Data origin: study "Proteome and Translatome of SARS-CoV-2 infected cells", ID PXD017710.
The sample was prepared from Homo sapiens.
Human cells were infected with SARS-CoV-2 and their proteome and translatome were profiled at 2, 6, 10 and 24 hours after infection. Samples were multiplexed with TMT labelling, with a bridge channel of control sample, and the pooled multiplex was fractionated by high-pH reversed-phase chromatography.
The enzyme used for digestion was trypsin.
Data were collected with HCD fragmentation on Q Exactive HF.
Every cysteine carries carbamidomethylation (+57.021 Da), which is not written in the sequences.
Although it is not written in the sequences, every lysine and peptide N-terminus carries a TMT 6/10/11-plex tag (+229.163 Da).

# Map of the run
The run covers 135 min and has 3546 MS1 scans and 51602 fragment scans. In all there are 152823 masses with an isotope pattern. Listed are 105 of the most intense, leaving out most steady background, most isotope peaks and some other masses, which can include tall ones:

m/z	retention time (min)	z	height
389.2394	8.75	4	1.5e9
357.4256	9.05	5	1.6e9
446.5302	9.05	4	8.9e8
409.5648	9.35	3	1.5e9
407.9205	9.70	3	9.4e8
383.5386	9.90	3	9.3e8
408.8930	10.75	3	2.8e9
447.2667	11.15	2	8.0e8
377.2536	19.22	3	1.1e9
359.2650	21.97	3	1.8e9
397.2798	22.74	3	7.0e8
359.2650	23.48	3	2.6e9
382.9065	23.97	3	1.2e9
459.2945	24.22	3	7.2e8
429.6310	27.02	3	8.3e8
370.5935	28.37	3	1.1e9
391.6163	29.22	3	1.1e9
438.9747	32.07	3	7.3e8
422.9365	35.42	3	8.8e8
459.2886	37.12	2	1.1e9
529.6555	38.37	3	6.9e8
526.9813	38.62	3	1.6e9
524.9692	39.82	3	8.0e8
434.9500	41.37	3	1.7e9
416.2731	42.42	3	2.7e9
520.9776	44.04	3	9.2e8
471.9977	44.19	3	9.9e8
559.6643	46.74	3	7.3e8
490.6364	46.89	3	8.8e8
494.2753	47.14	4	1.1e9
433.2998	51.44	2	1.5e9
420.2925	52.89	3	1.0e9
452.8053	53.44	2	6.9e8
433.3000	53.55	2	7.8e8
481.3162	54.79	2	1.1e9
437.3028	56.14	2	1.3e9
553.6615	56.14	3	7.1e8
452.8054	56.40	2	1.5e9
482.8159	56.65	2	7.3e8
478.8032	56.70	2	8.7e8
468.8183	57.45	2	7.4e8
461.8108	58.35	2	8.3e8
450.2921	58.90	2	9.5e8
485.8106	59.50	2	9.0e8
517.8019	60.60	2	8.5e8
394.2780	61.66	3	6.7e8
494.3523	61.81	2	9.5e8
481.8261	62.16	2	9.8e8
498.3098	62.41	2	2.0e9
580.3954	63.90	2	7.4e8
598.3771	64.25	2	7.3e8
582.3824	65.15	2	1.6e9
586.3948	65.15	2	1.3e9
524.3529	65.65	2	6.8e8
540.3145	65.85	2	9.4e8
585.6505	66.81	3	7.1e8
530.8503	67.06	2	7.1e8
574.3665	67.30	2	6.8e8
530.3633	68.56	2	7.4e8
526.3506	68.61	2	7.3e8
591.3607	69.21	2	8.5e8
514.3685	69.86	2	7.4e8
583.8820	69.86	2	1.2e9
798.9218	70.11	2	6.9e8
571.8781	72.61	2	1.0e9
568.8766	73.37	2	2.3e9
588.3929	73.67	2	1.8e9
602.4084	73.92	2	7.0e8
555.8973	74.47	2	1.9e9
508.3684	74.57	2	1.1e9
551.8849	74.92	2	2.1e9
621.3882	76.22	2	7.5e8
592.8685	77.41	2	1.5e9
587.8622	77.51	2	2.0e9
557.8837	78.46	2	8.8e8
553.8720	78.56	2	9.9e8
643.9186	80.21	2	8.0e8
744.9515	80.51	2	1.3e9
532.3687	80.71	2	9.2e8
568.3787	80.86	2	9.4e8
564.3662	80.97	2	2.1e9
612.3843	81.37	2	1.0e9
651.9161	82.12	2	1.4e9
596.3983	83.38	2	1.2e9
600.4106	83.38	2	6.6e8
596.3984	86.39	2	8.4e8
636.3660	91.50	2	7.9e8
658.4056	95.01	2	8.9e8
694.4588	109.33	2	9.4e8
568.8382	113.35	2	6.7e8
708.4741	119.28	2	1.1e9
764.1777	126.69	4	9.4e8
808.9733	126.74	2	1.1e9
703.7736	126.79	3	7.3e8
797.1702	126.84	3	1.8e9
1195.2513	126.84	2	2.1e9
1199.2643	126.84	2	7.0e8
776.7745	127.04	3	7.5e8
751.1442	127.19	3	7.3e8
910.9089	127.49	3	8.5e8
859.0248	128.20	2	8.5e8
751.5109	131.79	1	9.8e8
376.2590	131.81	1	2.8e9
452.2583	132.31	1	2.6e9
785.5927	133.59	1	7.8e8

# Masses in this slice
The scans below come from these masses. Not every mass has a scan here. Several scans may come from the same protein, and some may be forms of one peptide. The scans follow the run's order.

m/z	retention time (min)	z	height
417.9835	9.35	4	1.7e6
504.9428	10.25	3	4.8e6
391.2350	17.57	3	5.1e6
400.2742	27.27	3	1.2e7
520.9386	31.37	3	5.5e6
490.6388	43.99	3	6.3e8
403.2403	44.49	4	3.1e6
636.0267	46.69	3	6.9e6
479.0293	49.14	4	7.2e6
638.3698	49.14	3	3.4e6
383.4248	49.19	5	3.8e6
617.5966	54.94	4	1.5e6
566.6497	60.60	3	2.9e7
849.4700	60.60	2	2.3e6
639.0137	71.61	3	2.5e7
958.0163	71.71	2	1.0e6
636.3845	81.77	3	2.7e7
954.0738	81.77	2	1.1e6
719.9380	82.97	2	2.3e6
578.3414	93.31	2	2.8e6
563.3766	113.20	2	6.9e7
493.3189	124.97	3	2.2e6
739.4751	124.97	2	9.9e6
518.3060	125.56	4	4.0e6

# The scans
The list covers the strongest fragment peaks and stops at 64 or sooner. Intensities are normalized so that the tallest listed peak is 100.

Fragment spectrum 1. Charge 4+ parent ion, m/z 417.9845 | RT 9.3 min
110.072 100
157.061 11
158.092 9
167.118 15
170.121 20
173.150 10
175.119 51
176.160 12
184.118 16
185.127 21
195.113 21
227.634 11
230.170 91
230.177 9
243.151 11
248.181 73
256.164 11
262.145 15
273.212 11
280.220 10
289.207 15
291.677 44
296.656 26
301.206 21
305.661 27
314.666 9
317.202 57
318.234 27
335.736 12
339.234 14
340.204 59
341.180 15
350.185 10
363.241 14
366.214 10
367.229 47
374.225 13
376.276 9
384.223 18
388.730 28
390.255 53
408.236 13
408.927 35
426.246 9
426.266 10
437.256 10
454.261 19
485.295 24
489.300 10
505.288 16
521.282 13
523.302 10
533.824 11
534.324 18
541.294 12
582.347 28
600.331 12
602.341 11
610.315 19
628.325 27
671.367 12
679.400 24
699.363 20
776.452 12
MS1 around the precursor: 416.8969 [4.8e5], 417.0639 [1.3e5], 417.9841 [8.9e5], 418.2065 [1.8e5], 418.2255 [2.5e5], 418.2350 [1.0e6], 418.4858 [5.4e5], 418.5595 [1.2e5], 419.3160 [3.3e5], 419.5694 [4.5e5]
Peptide: HSSSAPPPPPPGRR
Certainty: firm, 99%
Next best: n/a
Source protein: WAS/WASL-interacting protein family member 2 (WIPF2, Q8TF74)
Matched peaks: 110.072 immonium H; 158.092 y1-NH3; 167.118 int. PP-CO; 175.119 y1; 184.118 b1 2+; 195.113 int. PP; 227.634 b2 2+; 230.170 cleaved tag; 243.151 y4 2+; 262.145 b3-H2O 2+; 291.677 y5 2+; 305.661 b4-H2O 2+; 314.666 b4 2+; 339.234 a1; 340.204 y6 2+; 341.180 b5-H2O 2+; 350.185 b5 2+; 367.229 b1; 388.730 y7 2+; 408.236 int. PPGR; 426.266 a2; 437.256 y8 2+; 454.261 b2; 485.295 y4; 505.288 int. PPPGR; 541.294 b3; 582.347 y5; 600.331 a4; 602.341 int. PPPPGR; 610.315 b4-H2O; 628.325 b4; 671.367 a5; 679.400 y6; 699.363 b5; 776.452 y7

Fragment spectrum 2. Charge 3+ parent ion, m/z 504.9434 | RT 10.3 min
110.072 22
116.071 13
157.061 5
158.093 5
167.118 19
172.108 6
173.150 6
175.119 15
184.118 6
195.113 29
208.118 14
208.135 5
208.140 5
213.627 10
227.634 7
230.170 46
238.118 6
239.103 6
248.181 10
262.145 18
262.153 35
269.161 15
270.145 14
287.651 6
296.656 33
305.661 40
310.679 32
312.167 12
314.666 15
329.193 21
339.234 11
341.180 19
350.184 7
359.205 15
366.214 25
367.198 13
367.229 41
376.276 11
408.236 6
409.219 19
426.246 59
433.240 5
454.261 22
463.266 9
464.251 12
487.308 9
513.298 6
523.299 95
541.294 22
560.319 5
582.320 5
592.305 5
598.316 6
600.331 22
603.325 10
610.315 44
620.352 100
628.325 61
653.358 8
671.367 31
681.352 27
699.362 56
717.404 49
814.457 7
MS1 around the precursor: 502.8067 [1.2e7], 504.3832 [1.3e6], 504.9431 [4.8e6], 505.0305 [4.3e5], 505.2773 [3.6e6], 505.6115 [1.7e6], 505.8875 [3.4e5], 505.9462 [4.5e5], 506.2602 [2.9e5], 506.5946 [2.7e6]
Against scan 1, this peptide measures about 156.10 Da lighter. The peaks in common include scan 1's b2, b2 2+, b3, b4, b4 2+, b5, b5 2+ and y1. Shifted by that mass, divided by the ion's charge: scan 1's y4 to 329.193 (y3 here), y5 to 426.246 (y4 here), y5 2+ to 213.627 (y4 2+ here), y6 to 523.299 (y5 here), y6 2+ to 262.153 (y5 2+ here).
Peptide: HSSSAPPPPPPGR
Certainty: firm, 99%
Next best: n/a
Source protein: WAS/WASL-interacting protein family member 2 (WIPF2, Q8TF74)
Matched peaks: 110.072 immonium H; 158.093 y1-NH3; 167.118 int. PP-CO; 175.119 y1; 184.118 b1 2+; 195.113 int. PP; 213.627 y4 2+; 227.634 b2 2+; 230.170 cleaved tag; 262.145 b3-H2O 2+; 262.153 y5 2+; 305.661 b4-H2O 2+; 310.679 y6 2+; 312.167 y3-NH3; 314.666 b4 2+; 329.193 y3; 339.234 a1; 341.180 b5-H2O 2+; 350.184 b5 2+; 359.205 y7 2+; 367.229 b1; 408.236 y4-H2O; 409.219 y4-NH3; 426.246 y4; 454.261 b2; 513.298 a3; 523.299 y5; 541.294 b3; 600.331 a4; 603.325 y6-NH3; 610.315 b4-H2O; 620.352 y6; 628.325 b4; 671.367 a5; 681.352 b5-H2O; 699.362 b5; 717.404 y7; 814.457 y8

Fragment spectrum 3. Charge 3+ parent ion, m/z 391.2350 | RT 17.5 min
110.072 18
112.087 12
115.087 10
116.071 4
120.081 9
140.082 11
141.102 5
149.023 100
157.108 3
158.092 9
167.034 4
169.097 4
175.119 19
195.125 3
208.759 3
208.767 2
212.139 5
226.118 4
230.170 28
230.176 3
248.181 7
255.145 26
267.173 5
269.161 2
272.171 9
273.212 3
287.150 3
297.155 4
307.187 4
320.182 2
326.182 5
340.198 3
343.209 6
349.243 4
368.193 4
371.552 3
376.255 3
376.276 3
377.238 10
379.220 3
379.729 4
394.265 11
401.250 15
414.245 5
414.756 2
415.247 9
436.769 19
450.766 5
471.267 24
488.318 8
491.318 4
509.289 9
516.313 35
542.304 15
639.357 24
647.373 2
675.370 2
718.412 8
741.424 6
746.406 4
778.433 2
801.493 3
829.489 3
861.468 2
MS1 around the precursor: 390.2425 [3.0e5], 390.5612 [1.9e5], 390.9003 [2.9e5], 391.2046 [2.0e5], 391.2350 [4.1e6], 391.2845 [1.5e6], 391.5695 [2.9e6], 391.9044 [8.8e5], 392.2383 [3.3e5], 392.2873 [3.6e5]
Peptide: FRPAGAAPR
Certainty: firm, 99%
Next best: n/a
Source protein: Putative ribosomal protein eS26-like (RPS26P11, Q5JNZ5) (or a close relative)
Matched peaks: 112.087 immonium R-NH3; 120.081 immonium F; 141.102 int. PA-CO; 157.108 y1-H2O; 158.092 y1-NH3; 169.097 int. PA; 175.119 y1; 226.118 int. PAG; 230.170 cleaved tag; 255.145 y2-NH3; 267.173 b2 2+; 272.171 y2; 297.155 int. PAGA; 307.187 b3-NH3 2+; 320.182 y7 2+; 326.182 y3-NH3; 343.209 y3; 349.243 a1; 368.193 int. PAGAA; 377.238 b1; 379.729 b5 2+; 414.245 y4; 415.247 b6 2+; 450.766 b7 2+; 471.267 y5; 516.313 b2-NH3; 542.304 y6; 639.357 y7; 741.424 b5-NH3; 778.433 y8-NH3; 801.493 a6; 829.489 b6

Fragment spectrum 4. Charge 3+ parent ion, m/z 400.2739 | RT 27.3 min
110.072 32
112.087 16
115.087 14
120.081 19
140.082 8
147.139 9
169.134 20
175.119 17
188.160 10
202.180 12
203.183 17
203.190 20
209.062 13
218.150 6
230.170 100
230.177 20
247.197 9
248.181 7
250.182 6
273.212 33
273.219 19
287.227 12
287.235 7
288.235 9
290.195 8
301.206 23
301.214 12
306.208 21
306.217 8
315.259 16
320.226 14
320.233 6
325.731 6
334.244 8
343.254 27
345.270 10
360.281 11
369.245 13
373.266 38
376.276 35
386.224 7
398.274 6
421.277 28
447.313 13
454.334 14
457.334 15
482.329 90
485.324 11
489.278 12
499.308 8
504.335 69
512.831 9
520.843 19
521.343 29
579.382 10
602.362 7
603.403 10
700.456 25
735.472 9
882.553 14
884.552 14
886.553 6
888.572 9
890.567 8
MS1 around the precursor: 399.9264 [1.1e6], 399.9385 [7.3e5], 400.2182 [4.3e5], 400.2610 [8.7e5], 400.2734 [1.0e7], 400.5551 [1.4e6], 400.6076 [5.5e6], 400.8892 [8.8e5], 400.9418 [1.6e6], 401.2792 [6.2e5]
Peptide: LRPVGAK
Certainty: firm, 99%
Next best: n/a
Source protein: WAS/WASL-interacting protein family member 2 (WIPF2, Q8TF74)
Matched peaks: 112.087 immonium R-NH3; 230.170 cleaved tag; 250.182 b2 2+; 290.195 b3-NH3 2+; 315.259 a1; 343.254 b1; 376.276 y1; 447.313 y2; 482.329 b2-NH3; 504.335 y3; 579.382 b3-NH3; 603.403 y4; 700.456 y5; 735.472 b5-NH3

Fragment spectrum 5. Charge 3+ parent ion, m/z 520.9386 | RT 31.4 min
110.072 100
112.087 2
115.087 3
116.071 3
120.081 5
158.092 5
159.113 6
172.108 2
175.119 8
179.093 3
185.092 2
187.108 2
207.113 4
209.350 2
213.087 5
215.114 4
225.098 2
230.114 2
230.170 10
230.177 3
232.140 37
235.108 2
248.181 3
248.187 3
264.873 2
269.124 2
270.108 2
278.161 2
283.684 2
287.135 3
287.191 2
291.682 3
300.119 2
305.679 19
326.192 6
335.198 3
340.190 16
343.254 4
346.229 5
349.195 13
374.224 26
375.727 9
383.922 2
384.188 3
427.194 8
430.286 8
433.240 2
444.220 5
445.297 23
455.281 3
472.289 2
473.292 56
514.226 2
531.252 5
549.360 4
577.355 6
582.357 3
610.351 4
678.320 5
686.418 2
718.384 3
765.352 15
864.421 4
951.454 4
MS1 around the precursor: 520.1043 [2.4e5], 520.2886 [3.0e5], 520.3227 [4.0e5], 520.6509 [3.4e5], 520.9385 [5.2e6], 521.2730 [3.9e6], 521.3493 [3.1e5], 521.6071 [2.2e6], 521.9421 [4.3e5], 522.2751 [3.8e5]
Peptide: GSVHSVSFSPDGR
Certainty: firm, 99%
Next best: n/a
Source protein: Periodic tryptophan protein 2 homolog (PWP2, Q15269)
Matched peaks: 110.072 immonium H; 112.087 immonium R-NH3; 120.081 immonium F; 158.092 y1-NH3; 159.113 int. SV-CO; 175.119 y1; 185.092 int. SP; 187.108 int. SV; 207.113 int. SF-CO; 213.087 int. PD; 215.114 y2-NH3; 225.098 int. HS; 230.170 cleaved tag; 232.140 y2; 235.108 int. SF; 270.108 int. PDG; 287.191 b1; 300.119 int. SPD; 305.679 b4 2+; 340.190 b5-H2O 2+; 346.229 a2; 349.195 b5 2+; 374.224 b2; 427.194 y4-NH3; 433.240 b7-H2O 2+; 444.220 y4; 445.297 a3; 455.281 b3-H2O; 473.292 b3; 514.226 y5-NH3; 531.252 y5; 582.357 a4; 610.351 b4; 678.320 y6; 765.352 y7; 864.421 y8; 951.454 y9

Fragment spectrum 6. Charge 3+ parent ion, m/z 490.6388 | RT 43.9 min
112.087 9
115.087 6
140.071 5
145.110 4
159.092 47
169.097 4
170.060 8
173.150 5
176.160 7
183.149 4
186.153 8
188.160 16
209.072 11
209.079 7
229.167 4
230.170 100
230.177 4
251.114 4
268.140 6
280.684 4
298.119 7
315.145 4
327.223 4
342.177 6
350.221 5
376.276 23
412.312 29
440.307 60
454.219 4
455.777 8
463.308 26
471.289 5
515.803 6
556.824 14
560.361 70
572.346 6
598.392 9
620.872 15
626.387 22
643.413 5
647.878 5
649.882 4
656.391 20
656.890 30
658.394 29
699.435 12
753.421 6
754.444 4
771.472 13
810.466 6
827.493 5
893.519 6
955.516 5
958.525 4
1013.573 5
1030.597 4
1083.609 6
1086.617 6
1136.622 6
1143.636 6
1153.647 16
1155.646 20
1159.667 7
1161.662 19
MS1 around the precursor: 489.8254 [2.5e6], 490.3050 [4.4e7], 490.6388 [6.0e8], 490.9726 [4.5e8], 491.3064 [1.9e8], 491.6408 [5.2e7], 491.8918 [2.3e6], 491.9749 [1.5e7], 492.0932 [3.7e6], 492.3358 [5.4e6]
Peptide: no reliable match

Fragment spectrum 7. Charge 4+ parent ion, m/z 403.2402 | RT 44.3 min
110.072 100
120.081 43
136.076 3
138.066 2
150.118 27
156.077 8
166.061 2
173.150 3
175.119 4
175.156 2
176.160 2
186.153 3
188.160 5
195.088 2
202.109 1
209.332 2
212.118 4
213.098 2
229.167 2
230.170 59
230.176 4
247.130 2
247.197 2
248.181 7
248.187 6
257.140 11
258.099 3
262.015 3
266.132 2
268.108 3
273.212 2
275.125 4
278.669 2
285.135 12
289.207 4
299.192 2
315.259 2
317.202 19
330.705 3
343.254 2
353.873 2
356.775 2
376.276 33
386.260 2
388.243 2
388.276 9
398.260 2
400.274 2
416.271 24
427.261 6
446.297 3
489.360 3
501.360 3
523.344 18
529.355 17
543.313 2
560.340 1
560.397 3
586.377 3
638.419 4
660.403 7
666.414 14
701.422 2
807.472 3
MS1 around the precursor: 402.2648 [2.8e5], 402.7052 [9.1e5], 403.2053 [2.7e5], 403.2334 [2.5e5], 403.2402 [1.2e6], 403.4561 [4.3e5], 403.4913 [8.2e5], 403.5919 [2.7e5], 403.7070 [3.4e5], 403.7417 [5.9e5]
Peptide: SVLHHFHFK
Certainty: firm, 99%
Next best: n/a
Source protein: Periodic tryptophan protein 2 homolog (PWP2, Q15269)
Matched peaks: 110.072 immonium H; 120.081 immonium F; 230.170 cleaved tag; 247.130 int. HH-CO; 257.140 int. HF-CO; 275.125 int. HH; 285.135 int. HF; 289.207 a1; 317.202 b1; 330.705 y3 2+; 376.276 y1; 388.276 a2; 398.260 b2-H2O; 416.271 b2; 501.360 a3; 523.344 y2; 529.355 b3; 638.419 a4; 660.403 y3; 666.414 b4; 807.472 y4

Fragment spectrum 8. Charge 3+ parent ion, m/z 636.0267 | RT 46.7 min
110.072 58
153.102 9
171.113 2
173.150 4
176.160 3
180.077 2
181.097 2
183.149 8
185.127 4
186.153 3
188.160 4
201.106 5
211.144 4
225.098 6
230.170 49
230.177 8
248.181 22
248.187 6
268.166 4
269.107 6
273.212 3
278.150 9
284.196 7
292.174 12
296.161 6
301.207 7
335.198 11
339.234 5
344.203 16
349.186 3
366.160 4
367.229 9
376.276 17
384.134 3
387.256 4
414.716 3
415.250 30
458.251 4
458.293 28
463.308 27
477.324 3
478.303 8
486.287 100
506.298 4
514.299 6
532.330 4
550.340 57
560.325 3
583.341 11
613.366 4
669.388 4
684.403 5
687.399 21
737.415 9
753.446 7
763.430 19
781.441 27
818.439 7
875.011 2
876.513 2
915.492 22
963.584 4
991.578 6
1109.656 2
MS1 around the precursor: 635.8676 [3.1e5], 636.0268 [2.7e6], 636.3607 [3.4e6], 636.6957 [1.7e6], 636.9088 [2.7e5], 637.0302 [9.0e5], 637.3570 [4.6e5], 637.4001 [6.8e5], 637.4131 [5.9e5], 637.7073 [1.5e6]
Peptide: ANAPPTPLPMHSSK
Certainty: firm, 99%
Next best: n/a
Source protein: WAS/WASL-interacting protein family member 2 (WIPF2, Q8TF74)
Matched peaks: 110.072 immonium H; 183.149 int. PL-CO; 211.144 int. PL; 225.098 int. HS; 230.170 cleaved tag; 269.107 int. MH; 273.212 a1; 278.150 int. PPT-H2O; 296.161 int. PPT; 301.207 b1; 335.198 y4-H2O 2+; 344.203 y4 2+; 366.160 int. PMH; 376.276 y1; 387.256 a2; 415.250 b2; 458.251 y6 2+; 458.293 a3; 463.308 y2; 486.287 b3; 506.298 int. PPTPL; 532.330 y3-H2O; 550.340 y3; 583.341 b4; 669.388 y4-H2O; 687.399 y4; 737.415 y12-H2O 2+; 753.446 a6; 763.430 b6-H2O; 781.441 b6; 818.439 y5; 915.492 y6; 963.584 a8; 991.578 b8

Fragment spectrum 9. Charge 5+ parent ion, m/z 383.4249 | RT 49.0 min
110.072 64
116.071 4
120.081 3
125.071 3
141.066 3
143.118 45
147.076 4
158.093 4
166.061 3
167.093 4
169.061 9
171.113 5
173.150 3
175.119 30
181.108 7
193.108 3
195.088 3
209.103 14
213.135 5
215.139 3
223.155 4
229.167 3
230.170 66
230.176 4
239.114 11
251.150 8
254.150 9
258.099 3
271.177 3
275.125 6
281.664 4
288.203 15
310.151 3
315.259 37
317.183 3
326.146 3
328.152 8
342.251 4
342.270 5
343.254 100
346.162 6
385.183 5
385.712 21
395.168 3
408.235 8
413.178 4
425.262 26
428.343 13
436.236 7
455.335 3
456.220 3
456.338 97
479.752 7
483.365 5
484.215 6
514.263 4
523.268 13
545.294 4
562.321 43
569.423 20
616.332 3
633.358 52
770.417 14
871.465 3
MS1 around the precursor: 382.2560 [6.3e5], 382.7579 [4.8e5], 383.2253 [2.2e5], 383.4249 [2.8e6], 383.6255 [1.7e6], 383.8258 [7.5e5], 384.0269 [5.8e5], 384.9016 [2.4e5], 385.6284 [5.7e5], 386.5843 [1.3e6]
Peptide: LLLEGISSTHAHHLR
Certainty: firm, 99%
Next best: n/a
Source protein: Endophilin-B1 (SH3GLB1, Q9Y371)
Matched peaks: 110.072 immonium H; 143.118 int. GI-CO; 158.093 y1-NH3; 171.113 int. GI; 175.119 y1; 181.108 int. HA-CO; 209.103 int. HA; 213.135 y3 2+; 223.155 int. HL-CO; 230.170 cleaved tag; 239.114 int. TH; 251.150 int. HL; 271.177 y2-NH3; 275.125 int. HH; 281.664 y4 2+; 288.203 y2; 310.151 int. THA; 315.259 a1; 317.183 y5 2+; 326.146 int. STH; 343.254 b1; 346.162 int. HAH; 385.712 y6 2+; 408.235 y3-NH3; 413.178 int. SSTH; 425.262 y3; 428.343 a2; 436.236 y7 2+; 456.338 b2; 479.752 y8 2+; 514.263 y9-H2O 2+; 523.268 y9 2+; 545.294 y4-NH3; 562.321 y4; 569.423 b3; 616.332 y5-NH3; 633.358 y5; 770.417 y6; 871.465 y7

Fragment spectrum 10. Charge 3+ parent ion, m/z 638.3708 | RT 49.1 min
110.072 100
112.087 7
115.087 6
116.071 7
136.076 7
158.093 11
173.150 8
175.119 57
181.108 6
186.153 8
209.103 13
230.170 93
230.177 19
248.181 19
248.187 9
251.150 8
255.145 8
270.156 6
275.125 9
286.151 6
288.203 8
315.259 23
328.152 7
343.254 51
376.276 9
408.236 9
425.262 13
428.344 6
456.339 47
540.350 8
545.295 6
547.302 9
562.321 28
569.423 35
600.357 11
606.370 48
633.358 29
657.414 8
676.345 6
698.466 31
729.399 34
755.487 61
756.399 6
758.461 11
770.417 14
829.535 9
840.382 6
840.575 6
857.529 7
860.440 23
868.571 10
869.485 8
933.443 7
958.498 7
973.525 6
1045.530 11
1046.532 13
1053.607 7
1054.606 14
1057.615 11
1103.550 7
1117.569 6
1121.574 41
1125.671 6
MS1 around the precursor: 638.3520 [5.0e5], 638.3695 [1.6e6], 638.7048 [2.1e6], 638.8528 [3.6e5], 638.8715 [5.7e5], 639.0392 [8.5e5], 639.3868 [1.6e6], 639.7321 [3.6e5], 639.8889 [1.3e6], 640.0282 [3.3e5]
Same neutral mass as scan 9, at another charge and at about the same time. Recurring here: that scan's b2, b3, y1, y2, y3, y4, y5 and y6.
Peptide: LLLEGISSTHAHHLR
Certainty: firm, 99%
Next best: n/a
Source protein: Endophilin-B1 (SH3GLB1, Q9Y371)
Matched peaks: 110.072 immonium H; 112.087 immonium R-NH3; 158.093 y1-NH3; 175.119 y1; 181.108 int. HA-CO; 209.103 int. HA; 230.170 cleaved tag; 251.150 int. HL; 275.125 int. HH; 288.203 y2; 315.259 a1; 343.254 b1; 408.236 y3-NH3; 425.262 y3; 428.344 a2; 456.339 b2; 545.295 y4-NH3; 562.321 y4; 569.423 b3; 633.358 y5; 698.466 b4; 755.487 b5; 770.417 y6; 840.575 a6; 868.571 b6; 958.498 y8; 1045.530 y9; 1046.532 y9 isotope; 1125.671 b9-H2O

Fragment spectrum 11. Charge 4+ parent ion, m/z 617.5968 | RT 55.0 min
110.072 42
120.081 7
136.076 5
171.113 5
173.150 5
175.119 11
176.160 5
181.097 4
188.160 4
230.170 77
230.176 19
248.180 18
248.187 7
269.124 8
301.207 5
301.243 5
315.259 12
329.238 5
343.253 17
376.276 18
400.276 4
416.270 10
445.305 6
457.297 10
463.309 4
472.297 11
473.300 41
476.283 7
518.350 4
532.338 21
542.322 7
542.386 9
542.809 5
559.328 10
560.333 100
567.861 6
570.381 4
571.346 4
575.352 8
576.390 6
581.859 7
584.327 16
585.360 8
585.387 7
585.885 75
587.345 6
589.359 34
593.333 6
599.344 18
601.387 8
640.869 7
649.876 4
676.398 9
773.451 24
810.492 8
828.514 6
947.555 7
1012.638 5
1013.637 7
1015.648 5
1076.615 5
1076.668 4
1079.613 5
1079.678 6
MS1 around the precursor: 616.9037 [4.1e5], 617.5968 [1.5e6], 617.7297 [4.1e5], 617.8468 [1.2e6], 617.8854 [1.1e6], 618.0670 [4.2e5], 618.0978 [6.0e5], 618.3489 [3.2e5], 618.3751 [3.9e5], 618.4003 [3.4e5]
Peptide: VSPPLSHHTLPNGQPTVLTSR
Certainty: firm, 99%
Next best: n/a
Source protein: Forkhead box protein P4 (FOXP4, Q8IVH2)
Matched peaks: 110.072 immonium H; 175.119 y1; 230.170 cleaved tag; 269.124 int. PNG; 301.243 a1; 329.238 b1; 416.270 b2; 476.283 y4; 542.809 b8 2+; 575.352 y5; 584.327 b9-H2O 2+; 593.333 b9 2+; 599.344 int. PTVLTS; 640.869 b10-H2O 2+; 649.876 b10 2+; 676.398 y6; 773.451 y7; 810.492 b6; 947.555 b7

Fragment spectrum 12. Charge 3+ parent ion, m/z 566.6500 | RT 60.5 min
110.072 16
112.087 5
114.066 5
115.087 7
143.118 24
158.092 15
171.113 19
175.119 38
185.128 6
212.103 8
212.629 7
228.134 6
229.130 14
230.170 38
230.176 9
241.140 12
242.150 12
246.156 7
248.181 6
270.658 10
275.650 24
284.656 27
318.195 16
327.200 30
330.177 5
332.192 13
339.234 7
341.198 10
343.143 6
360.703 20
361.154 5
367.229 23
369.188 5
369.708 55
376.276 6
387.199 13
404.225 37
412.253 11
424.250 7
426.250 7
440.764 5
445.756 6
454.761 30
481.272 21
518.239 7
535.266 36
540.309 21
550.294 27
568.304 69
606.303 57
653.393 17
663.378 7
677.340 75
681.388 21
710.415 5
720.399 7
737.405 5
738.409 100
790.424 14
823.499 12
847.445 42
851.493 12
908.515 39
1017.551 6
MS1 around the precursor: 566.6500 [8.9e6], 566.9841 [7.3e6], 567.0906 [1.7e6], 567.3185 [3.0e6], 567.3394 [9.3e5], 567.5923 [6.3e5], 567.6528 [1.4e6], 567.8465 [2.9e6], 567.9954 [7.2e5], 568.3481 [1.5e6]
Peptide: HGGSLGLGLAAMGTAR
Certainty: firm, 99%
Next best: n/a
Source protein: 26S proteasome non-ATPase regulatory subunit 1 (PSMD1, Q99460)
Matched peaks: 110.072 immonium H; 112.087 immonium R-NH3; 143.118 int. LG-CO; 158.092 y1-NH3; 171.113 int. LG; 175.119 y1; 185.128 int. LA; 212.629 b2 2+; 228.134 int. GLG; 229.130 y2-NH3; 230.170 cleaved tag; 241.140 b3 2+; 242.150 int. GLA; 246.156 y2; 275.650 b4-H2O 2+; 284.656 b4 2+; 330.177 y3-NH3; 332.192 b5-H2O 2+; 339.234 a1; 341.198 b5 2+; 360.703 b6-H2O 2+; 361.154 int. AMGT; 367.229 b1; 369.708 b6 2+; 387.199 y4-NH3; 404.225 y4; 424.250 b2; 426.250 b7 2+; 445.756 b8-H2O 2+; 454.761 b8 2+; 481.272 b3; 518.239 y5-NH3; 535.266 y5; 540.309 a4; 550.294 b4-H2O; 568.304 b4; 606.303 y6; 653.393 a5; 663.378 b5-H2O; 677.340 y7; 681.388 b5; 710.415 a6; 720.399 b6-H2O; 738.409 b6; 790.424 y8; 823.499 a7; 847.445 y9; 851.493 b7; 908.515 b8; 1017.551 y11

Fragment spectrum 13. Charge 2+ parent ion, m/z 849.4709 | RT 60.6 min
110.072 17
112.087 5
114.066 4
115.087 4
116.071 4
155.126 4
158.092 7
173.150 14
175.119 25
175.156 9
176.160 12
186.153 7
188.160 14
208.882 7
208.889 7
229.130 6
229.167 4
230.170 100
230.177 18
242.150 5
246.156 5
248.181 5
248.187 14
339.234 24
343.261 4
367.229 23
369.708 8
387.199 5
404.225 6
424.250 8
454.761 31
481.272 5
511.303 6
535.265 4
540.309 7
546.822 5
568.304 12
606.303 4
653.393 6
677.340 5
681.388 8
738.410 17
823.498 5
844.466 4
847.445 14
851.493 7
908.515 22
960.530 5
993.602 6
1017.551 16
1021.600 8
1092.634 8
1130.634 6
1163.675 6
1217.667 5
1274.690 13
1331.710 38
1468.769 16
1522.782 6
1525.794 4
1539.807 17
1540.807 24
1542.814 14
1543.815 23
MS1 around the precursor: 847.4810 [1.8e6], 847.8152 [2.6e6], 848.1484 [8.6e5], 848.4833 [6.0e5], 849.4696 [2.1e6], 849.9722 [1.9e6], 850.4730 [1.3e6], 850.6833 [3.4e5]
Same neutral mass as scan 12, at another charge and at about the same time. Shared peaks include that scan's y1, y2, y4, y5, y6, y7, y9 and y11.
Peptide: HGGSLGLGLAAMGTAR
Certainty: firm, 99%
Next best: n/a
Source protein: 26S proteasome non-ATPase regulatory subunit 1 (PSMD1, Q99460)
Matched peaks: 110.072 immonium H; 112.087 immonium R-NH3; 158.092 y1-NH3; 175.119 y1; 229.130 y2-NH3; 230.170 cleaved tag; 242.150 int. GLA; 246.156 y2; 339.234 a1; 367.229 b1; 387.199 y4-NH3; 404.225 y4; 424.250 b2; 454.761 b8 2+; 481.272 b3; 511.303 b9 2+; 535.265 y5; 540.309 a4; 546.822 b10 2+; 568.304 b4; 606.303 y6; 653.393 a5; 677.340 y7; 681.388 b5; 738.410 b6; 823.498 a7; 847.445 y9; 851.493 b7; 908.515 b8; 960.530 y10; 993.602 a9; 1017.551 y11; 1021.600 b9; 1092.634 b10; 1130.634 y12; 1163.675 b11; 1217.667 y13; 1274.690 y14; 1331.710 y15

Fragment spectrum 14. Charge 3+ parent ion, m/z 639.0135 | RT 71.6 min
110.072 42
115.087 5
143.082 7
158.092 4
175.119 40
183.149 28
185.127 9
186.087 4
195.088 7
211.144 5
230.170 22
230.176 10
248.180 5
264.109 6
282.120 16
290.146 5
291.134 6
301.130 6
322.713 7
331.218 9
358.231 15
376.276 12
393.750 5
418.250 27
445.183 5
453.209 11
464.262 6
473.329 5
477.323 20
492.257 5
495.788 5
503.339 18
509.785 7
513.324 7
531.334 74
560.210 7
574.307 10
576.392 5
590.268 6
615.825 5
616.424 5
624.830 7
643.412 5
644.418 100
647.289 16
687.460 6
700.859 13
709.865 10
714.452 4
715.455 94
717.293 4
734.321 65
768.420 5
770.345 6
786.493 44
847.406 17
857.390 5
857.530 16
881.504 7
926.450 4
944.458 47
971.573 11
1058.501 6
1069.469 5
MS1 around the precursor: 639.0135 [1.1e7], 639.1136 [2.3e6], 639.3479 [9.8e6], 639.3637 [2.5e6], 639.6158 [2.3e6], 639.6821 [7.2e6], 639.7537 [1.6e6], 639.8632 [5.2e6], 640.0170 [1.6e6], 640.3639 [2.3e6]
Peptide: TSILAAANPISGHYDR
Certainty: firm, 99%
Next best: n/a
Source protein: DNA replication licensing factor MCM6 (MCM6, Q14566)
Matched peaks: 110.072 immonium H; 115.087 int. AA-CO; 143.082 int. AA; 158.092 y1-NH3; 175.119 y1; 183.149 int. PI-CO; 185.127 int. LA; 186.087 int. AN; 195.088 int. GH; 211.144 int. PI; 230.170 cleaved tag; 264.109 int. SGH-H2O; 282.120 int. SGH; 290.146 y2; 301.130 int. HY; 331.218 b1; 418.250 b2; 445.183 int. SGHY; 453.209 y3; 492.257 int. PISGH; 503.339 a3; 513.324 b3-H2O; 531.334 b3; 590.268 y4; 616.424 a4; 644.418 b4; 647.289 y5; 687.460 a5; 715.455 b5; 717.293 y6-NH3; 734.321 y6; 786.493 b6; 847.406 y7; 857.530 b7; 926.450 y8-H2O; 944.458 y8; 971.573 b8; 1058.501 y9

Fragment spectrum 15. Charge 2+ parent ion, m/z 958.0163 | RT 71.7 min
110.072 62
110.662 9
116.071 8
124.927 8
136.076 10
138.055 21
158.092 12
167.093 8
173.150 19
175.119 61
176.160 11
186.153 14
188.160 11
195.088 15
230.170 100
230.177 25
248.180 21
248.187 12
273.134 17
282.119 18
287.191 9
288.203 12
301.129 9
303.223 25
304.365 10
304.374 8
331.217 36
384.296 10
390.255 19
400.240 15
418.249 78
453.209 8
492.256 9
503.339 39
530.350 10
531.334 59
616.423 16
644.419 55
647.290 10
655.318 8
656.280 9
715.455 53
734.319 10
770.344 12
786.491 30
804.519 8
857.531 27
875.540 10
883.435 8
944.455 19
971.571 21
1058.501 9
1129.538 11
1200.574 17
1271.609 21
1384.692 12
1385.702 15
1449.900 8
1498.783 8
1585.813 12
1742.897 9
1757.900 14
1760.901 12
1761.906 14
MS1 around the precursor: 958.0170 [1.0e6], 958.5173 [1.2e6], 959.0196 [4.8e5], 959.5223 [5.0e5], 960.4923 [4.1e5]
The same neutral mass as scan 14, in a different charge state and at about the same time. Shared peaks include that scan's b7, b8, y1, y3, y5, y6, y8 and y9.
Peptide: TSILAAANPISGHYDR
Certainty: firm, 99%
Next best: n/a
Source protein: DNA replication licensing factor MCM6 (MCM6, Q14566)
Matched peaks: 110.072 immonium H; 136.076 immonium Y; 158.092 y1-NH3; 167.093 int. GH-CO; 175.119 y1; 195.088 int. GH; 230.170 cleaved tag; 273.134 int. HY-CO; 282.119 int. SGH; 301.129 int. HY; 303.223 a1; 331.217 b1; 390.255 a2; 400.240 b2-H2O; 418.249 b2; 453.209 y3; 492.256 int. PISGH; 503.339 a3; 531.334 b3; 616.423 a4; 644.419 b4; 647.290 y5; 655.318 int. PISGHY; 715.455 b5; 734.319 y6; 786.491 b6; 857.531 b7; 944.455 y8; 971.571 b8; 1058.501 y9; 1129.538 y10; 1200.574 y11; 1271.609 y12; 1384.692 y13; 1385.702 y13 isotope

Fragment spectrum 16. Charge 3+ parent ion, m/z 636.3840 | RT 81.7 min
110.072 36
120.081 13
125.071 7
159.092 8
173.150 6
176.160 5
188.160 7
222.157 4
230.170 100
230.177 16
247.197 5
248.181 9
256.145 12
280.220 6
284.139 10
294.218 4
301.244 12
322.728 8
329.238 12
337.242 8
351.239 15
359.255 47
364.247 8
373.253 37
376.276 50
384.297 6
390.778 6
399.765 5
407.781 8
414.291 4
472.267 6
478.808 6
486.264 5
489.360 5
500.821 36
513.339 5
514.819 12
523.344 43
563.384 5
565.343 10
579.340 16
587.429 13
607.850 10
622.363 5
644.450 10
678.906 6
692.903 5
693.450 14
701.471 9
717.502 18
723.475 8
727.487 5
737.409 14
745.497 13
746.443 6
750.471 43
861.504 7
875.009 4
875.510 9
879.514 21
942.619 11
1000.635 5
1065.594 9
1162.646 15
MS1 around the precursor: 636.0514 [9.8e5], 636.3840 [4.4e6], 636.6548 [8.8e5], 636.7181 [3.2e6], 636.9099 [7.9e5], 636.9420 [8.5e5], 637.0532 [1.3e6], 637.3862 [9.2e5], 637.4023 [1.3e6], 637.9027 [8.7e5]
Peptide: KGTPWEGGLFK
Certainty: firm, 99%
Next best: n/a
Source protein: SUMO-conjugating enzyme UBC9 (UBE2I, P63279)
Matched peaks: 120.081 immonium F; 159.092 immonium W; 230.170 cleaved tag; 256.145 int. PW-CO; 284.139 int. PW; 294.218 b1 2+; 322.728 b2 2+; 364.247 b3-H2O 2+; 373.253 b3 2+; 376.276 y1; 514.819 b5 2+; 523.344 y2; 579.340 b6 2+; 587.429 b1; 607.850 b7 2+; 644.450 b2; 692.903 b9 2+; 693.450 y4; 717.502 a3; 727.487 b3-H2O; 745.497 b3; 750.471 y5; 861.504 y6-H2O; 879.514 y6; 1065.594 y7; 1162.646 y8

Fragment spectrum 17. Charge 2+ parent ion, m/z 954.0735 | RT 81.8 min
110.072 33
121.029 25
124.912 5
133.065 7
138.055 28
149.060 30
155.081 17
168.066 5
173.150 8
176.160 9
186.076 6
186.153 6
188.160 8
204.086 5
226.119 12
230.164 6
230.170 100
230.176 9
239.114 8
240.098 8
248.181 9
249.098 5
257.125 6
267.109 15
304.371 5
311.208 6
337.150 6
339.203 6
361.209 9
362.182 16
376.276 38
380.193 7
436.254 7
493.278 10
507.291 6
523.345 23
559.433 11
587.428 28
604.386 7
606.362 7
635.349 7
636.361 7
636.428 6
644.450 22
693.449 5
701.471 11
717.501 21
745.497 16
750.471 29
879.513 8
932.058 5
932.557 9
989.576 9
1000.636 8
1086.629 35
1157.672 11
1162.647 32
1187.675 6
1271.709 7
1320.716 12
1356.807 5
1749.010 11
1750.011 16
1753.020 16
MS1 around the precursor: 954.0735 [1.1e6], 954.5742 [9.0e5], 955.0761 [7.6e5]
The same neutral mass as scan 16, at another charge and at about the same time. Recurring here: that scan's b2, b3, y1, y2, y4, y5, y6 and y8.
Peptide: KGTPWEGGLFK
Certainty: firm, 99%
Next best: n/a
Source protein: SUMO-conjugating enzyme UBC9 (UBE2I, P63279)
Matched peaks: 230.170 cleaved tag; 376.276 y1; 523.345 y2; 559.433 a1; 587.428 b1; 636.361 b8 2+; 636.428 y3; 644.450 b2; 693.449 y4; 717.501 a3; 745.497 b3; 750.471 y5; 879.513 y6; 1157.672 b6; 1162.647 y8; 1271.709 b8; 1320.716 y10

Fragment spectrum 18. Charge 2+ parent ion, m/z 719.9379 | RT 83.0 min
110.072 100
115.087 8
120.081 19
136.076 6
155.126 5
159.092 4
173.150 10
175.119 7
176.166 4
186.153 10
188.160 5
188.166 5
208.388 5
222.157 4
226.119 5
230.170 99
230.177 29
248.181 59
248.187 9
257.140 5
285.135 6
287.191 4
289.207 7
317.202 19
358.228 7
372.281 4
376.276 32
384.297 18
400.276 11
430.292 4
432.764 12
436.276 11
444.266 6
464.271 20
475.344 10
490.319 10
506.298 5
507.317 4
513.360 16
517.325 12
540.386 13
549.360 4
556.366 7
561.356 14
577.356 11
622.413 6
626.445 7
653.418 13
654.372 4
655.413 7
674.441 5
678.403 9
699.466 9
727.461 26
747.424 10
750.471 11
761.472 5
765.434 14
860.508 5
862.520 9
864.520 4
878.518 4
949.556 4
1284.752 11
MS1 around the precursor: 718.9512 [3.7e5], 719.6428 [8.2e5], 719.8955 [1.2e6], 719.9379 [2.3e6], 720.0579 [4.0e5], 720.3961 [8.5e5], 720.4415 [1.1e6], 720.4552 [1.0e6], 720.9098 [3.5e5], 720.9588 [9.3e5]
Peptide: SFITSIANK
Certainty: firm, 99%
Next best: n/a
Source protein: Dihydropyrimidine dehydrogenase [NADP(+)] (DPYD, Q12882)
Matched peaks: 120.081 immonium F; 230.170 cleaved tag; 289.207 a1; 317.202 b1; 376.276 y1; 436.276 a2; 464.271 b2; 490.319 y2; 549.360 a3; 561.356 y3; 577.356 b3; 674.441 y4; 678.403 b4; 747.424 b5-H2O; 761.472 y5; 765.434 b5; 860.508 b6-H2O; 862.520 y6; 878.518 b6; 949.556 b7

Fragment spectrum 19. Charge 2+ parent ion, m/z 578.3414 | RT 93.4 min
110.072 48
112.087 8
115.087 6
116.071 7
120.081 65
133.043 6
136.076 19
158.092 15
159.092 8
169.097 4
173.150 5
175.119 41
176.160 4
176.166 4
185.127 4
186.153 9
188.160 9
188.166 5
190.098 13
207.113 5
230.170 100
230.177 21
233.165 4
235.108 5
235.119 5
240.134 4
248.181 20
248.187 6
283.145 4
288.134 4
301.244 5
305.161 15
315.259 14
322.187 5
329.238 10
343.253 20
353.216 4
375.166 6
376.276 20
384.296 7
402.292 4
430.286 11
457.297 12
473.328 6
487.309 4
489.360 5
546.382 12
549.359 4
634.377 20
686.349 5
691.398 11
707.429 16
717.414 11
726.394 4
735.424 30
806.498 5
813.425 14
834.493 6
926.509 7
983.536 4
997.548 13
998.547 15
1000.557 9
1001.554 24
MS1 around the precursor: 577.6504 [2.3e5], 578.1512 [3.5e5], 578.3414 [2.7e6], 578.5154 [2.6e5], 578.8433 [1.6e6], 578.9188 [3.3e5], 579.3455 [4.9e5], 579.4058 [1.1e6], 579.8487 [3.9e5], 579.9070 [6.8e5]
Peptide: LSFGTVFR
Certainty: firm, 99%
Next best: n/a
Source protein: Zinc finger MYM-type protein 2 (ZMYM2, Q9UBW7)
Matched peaks: 112.087 immonium R-NH3; 120.081 immonium F; 158.092 y1-NH3; 175.119 y1; 230.170 cleaved tag; 305.161 y2-NH3; 315.259 a1; 322.187 y2; 343.253 b1; 402.292 a2; 430.286 b2; 549.359 a3; 634.377 b4; 707.429 a5; 717.414 b5-H2O; 726.394 y6; 735.424 b5; 806.498 a6; 813.425 y7; 834.493 b6

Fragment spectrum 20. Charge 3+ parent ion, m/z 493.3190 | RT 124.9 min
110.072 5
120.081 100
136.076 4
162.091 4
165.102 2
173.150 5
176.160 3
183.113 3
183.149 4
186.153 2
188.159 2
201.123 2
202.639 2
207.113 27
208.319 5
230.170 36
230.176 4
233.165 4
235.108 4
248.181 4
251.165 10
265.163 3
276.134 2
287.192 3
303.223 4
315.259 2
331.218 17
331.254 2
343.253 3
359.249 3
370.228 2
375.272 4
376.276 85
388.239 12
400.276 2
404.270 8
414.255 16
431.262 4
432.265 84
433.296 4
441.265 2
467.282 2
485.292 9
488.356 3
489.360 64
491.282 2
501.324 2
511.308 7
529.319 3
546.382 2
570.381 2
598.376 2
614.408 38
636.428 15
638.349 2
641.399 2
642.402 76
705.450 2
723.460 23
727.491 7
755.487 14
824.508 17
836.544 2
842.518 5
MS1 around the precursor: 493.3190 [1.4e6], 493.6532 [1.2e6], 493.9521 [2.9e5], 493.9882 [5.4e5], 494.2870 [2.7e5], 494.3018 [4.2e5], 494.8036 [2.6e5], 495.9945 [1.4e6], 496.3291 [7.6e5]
Peptide: TTPLLSFLK
Certainty: firm, 99%
Next best: n/a
Source protein: Regulator of nonsense transcripts 3B (UPF3B, Q9BZI7)
Matched peaks: 120.081 immonium F; 183.113 int. LS-H2O; 201.123 int. LS; 207.113 int. SF-CO; 230.170 cleaved tag; 235.108 int. SF; 303.223 a1; 331.218 b1; 359.249 y1-NH3; 376.276 y1; 404.270 a2; 414.255 b2-H2O; 432.265 b2; 489.360 y2; 501.324 a3; 511.308 b3-H2O; 529.319 b3; 614.408 a4; 636.428 y3; 642.402 b4; 705.450 y4-H2O; 723.460 y4; 727.491 a5; 755.487 b5; 824.508 b6-H2O; 836.544 y5; 842.518 b6

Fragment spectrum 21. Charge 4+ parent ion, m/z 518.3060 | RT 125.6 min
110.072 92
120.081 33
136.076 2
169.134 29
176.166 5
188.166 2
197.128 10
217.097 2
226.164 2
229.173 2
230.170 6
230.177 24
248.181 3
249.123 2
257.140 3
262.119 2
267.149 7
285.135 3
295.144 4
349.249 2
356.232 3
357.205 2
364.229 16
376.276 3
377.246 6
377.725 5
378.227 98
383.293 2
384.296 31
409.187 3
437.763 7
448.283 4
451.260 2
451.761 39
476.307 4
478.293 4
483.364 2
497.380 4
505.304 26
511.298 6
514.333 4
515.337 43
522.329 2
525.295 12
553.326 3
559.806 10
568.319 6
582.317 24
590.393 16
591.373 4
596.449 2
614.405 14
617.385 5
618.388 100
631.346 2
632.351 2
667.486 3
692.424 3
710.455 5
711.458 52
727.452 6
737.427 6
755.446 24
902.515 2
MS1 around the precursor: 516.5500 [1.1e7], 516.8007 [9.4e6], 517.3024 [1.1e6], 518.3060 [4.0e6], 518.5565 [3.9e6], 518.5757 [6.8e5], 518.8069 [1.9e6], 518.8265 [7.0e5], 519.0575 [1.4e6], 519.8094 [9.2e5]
Peptide: no peptide assigned

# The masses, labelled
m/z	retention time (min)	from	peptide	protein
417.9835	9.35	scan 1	HSSSAPPPPPPGRR	WIPF2
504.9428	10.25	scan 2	HSSSAPPPPPPGR	WIPF2
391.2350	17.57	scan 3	FRPAGAAPR	RPS26P11 (or a close relative)
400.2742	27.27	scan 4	LRPVGAK	WIPF2
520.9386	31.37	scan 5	GSVHSVSFSPDGR	PWP2
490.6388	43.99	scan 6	unknown	-
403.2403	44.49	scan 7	SVLHHFHFK	PWP2
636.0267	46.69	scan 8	ANAPPTPLPMHSSK	WIPF2
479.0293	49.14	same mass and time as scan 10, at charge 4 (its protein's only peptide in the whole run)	LLLEGISSTHAHHLR	SH3GLB1 (rests on one peptide)
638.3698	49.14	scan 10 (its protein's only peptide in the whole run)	LLLEGISSTHAHHLR	SH3GLB1 (rests on one peptide)
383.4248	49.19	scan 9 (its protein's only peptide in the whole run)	LLLEGISSTHAHHLR	SH3GLB1 (rests on one peptide)
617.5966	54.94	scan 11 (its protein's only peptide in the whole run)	VSPPLSHHTLPNGQPTVLTSR	FOXP4 (rests on one peptide)
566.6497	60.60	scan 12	HGGSLGLGLAAMGTAR	PSMD1
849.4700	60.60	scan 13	HGGSLGLGLAAMGTAR	PSMD1
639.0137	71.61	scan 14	TSILAAANPISGHYDR	MCM6
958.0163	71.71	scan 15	TSILAAANPISGHYDR	MCM6
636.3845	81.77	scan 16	KGTPWEGGLFK	UBE2I
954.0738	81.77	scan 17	KGTPWEGGLFK	UBE2I
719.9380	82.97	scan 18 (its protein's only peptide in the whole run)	SFITSIANK	DPYD (rests on one peptide)
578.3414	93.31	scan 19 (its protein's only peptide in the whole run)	LSFGTVFR	ZMYM2 (rests on one peptide)
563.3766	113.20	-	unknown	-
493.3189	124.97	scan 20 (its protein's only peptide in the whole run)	TTPLLSFLK	UPF3B (rests on one peptide)
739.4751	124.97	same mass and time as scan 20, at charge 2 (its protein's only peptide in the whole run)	TTPLLSFLK	UPF3B (rests on one peptide)
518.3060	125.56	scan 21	unknown	-

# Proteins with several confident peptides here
- Scans 1, 2, 4 and 8: 4 peptides of WAS/WASL-interacting protein family member 2 (WIPF2, Q8TF74). These scans cover residues 95-101 and 172-199 of its 440 residues.
- Scans 5 and 7: 2 peptides of Periodic tryptophan protein 2 homolog (PWP2, Q15269). These scans cover residues 88-109 of its 919 residues.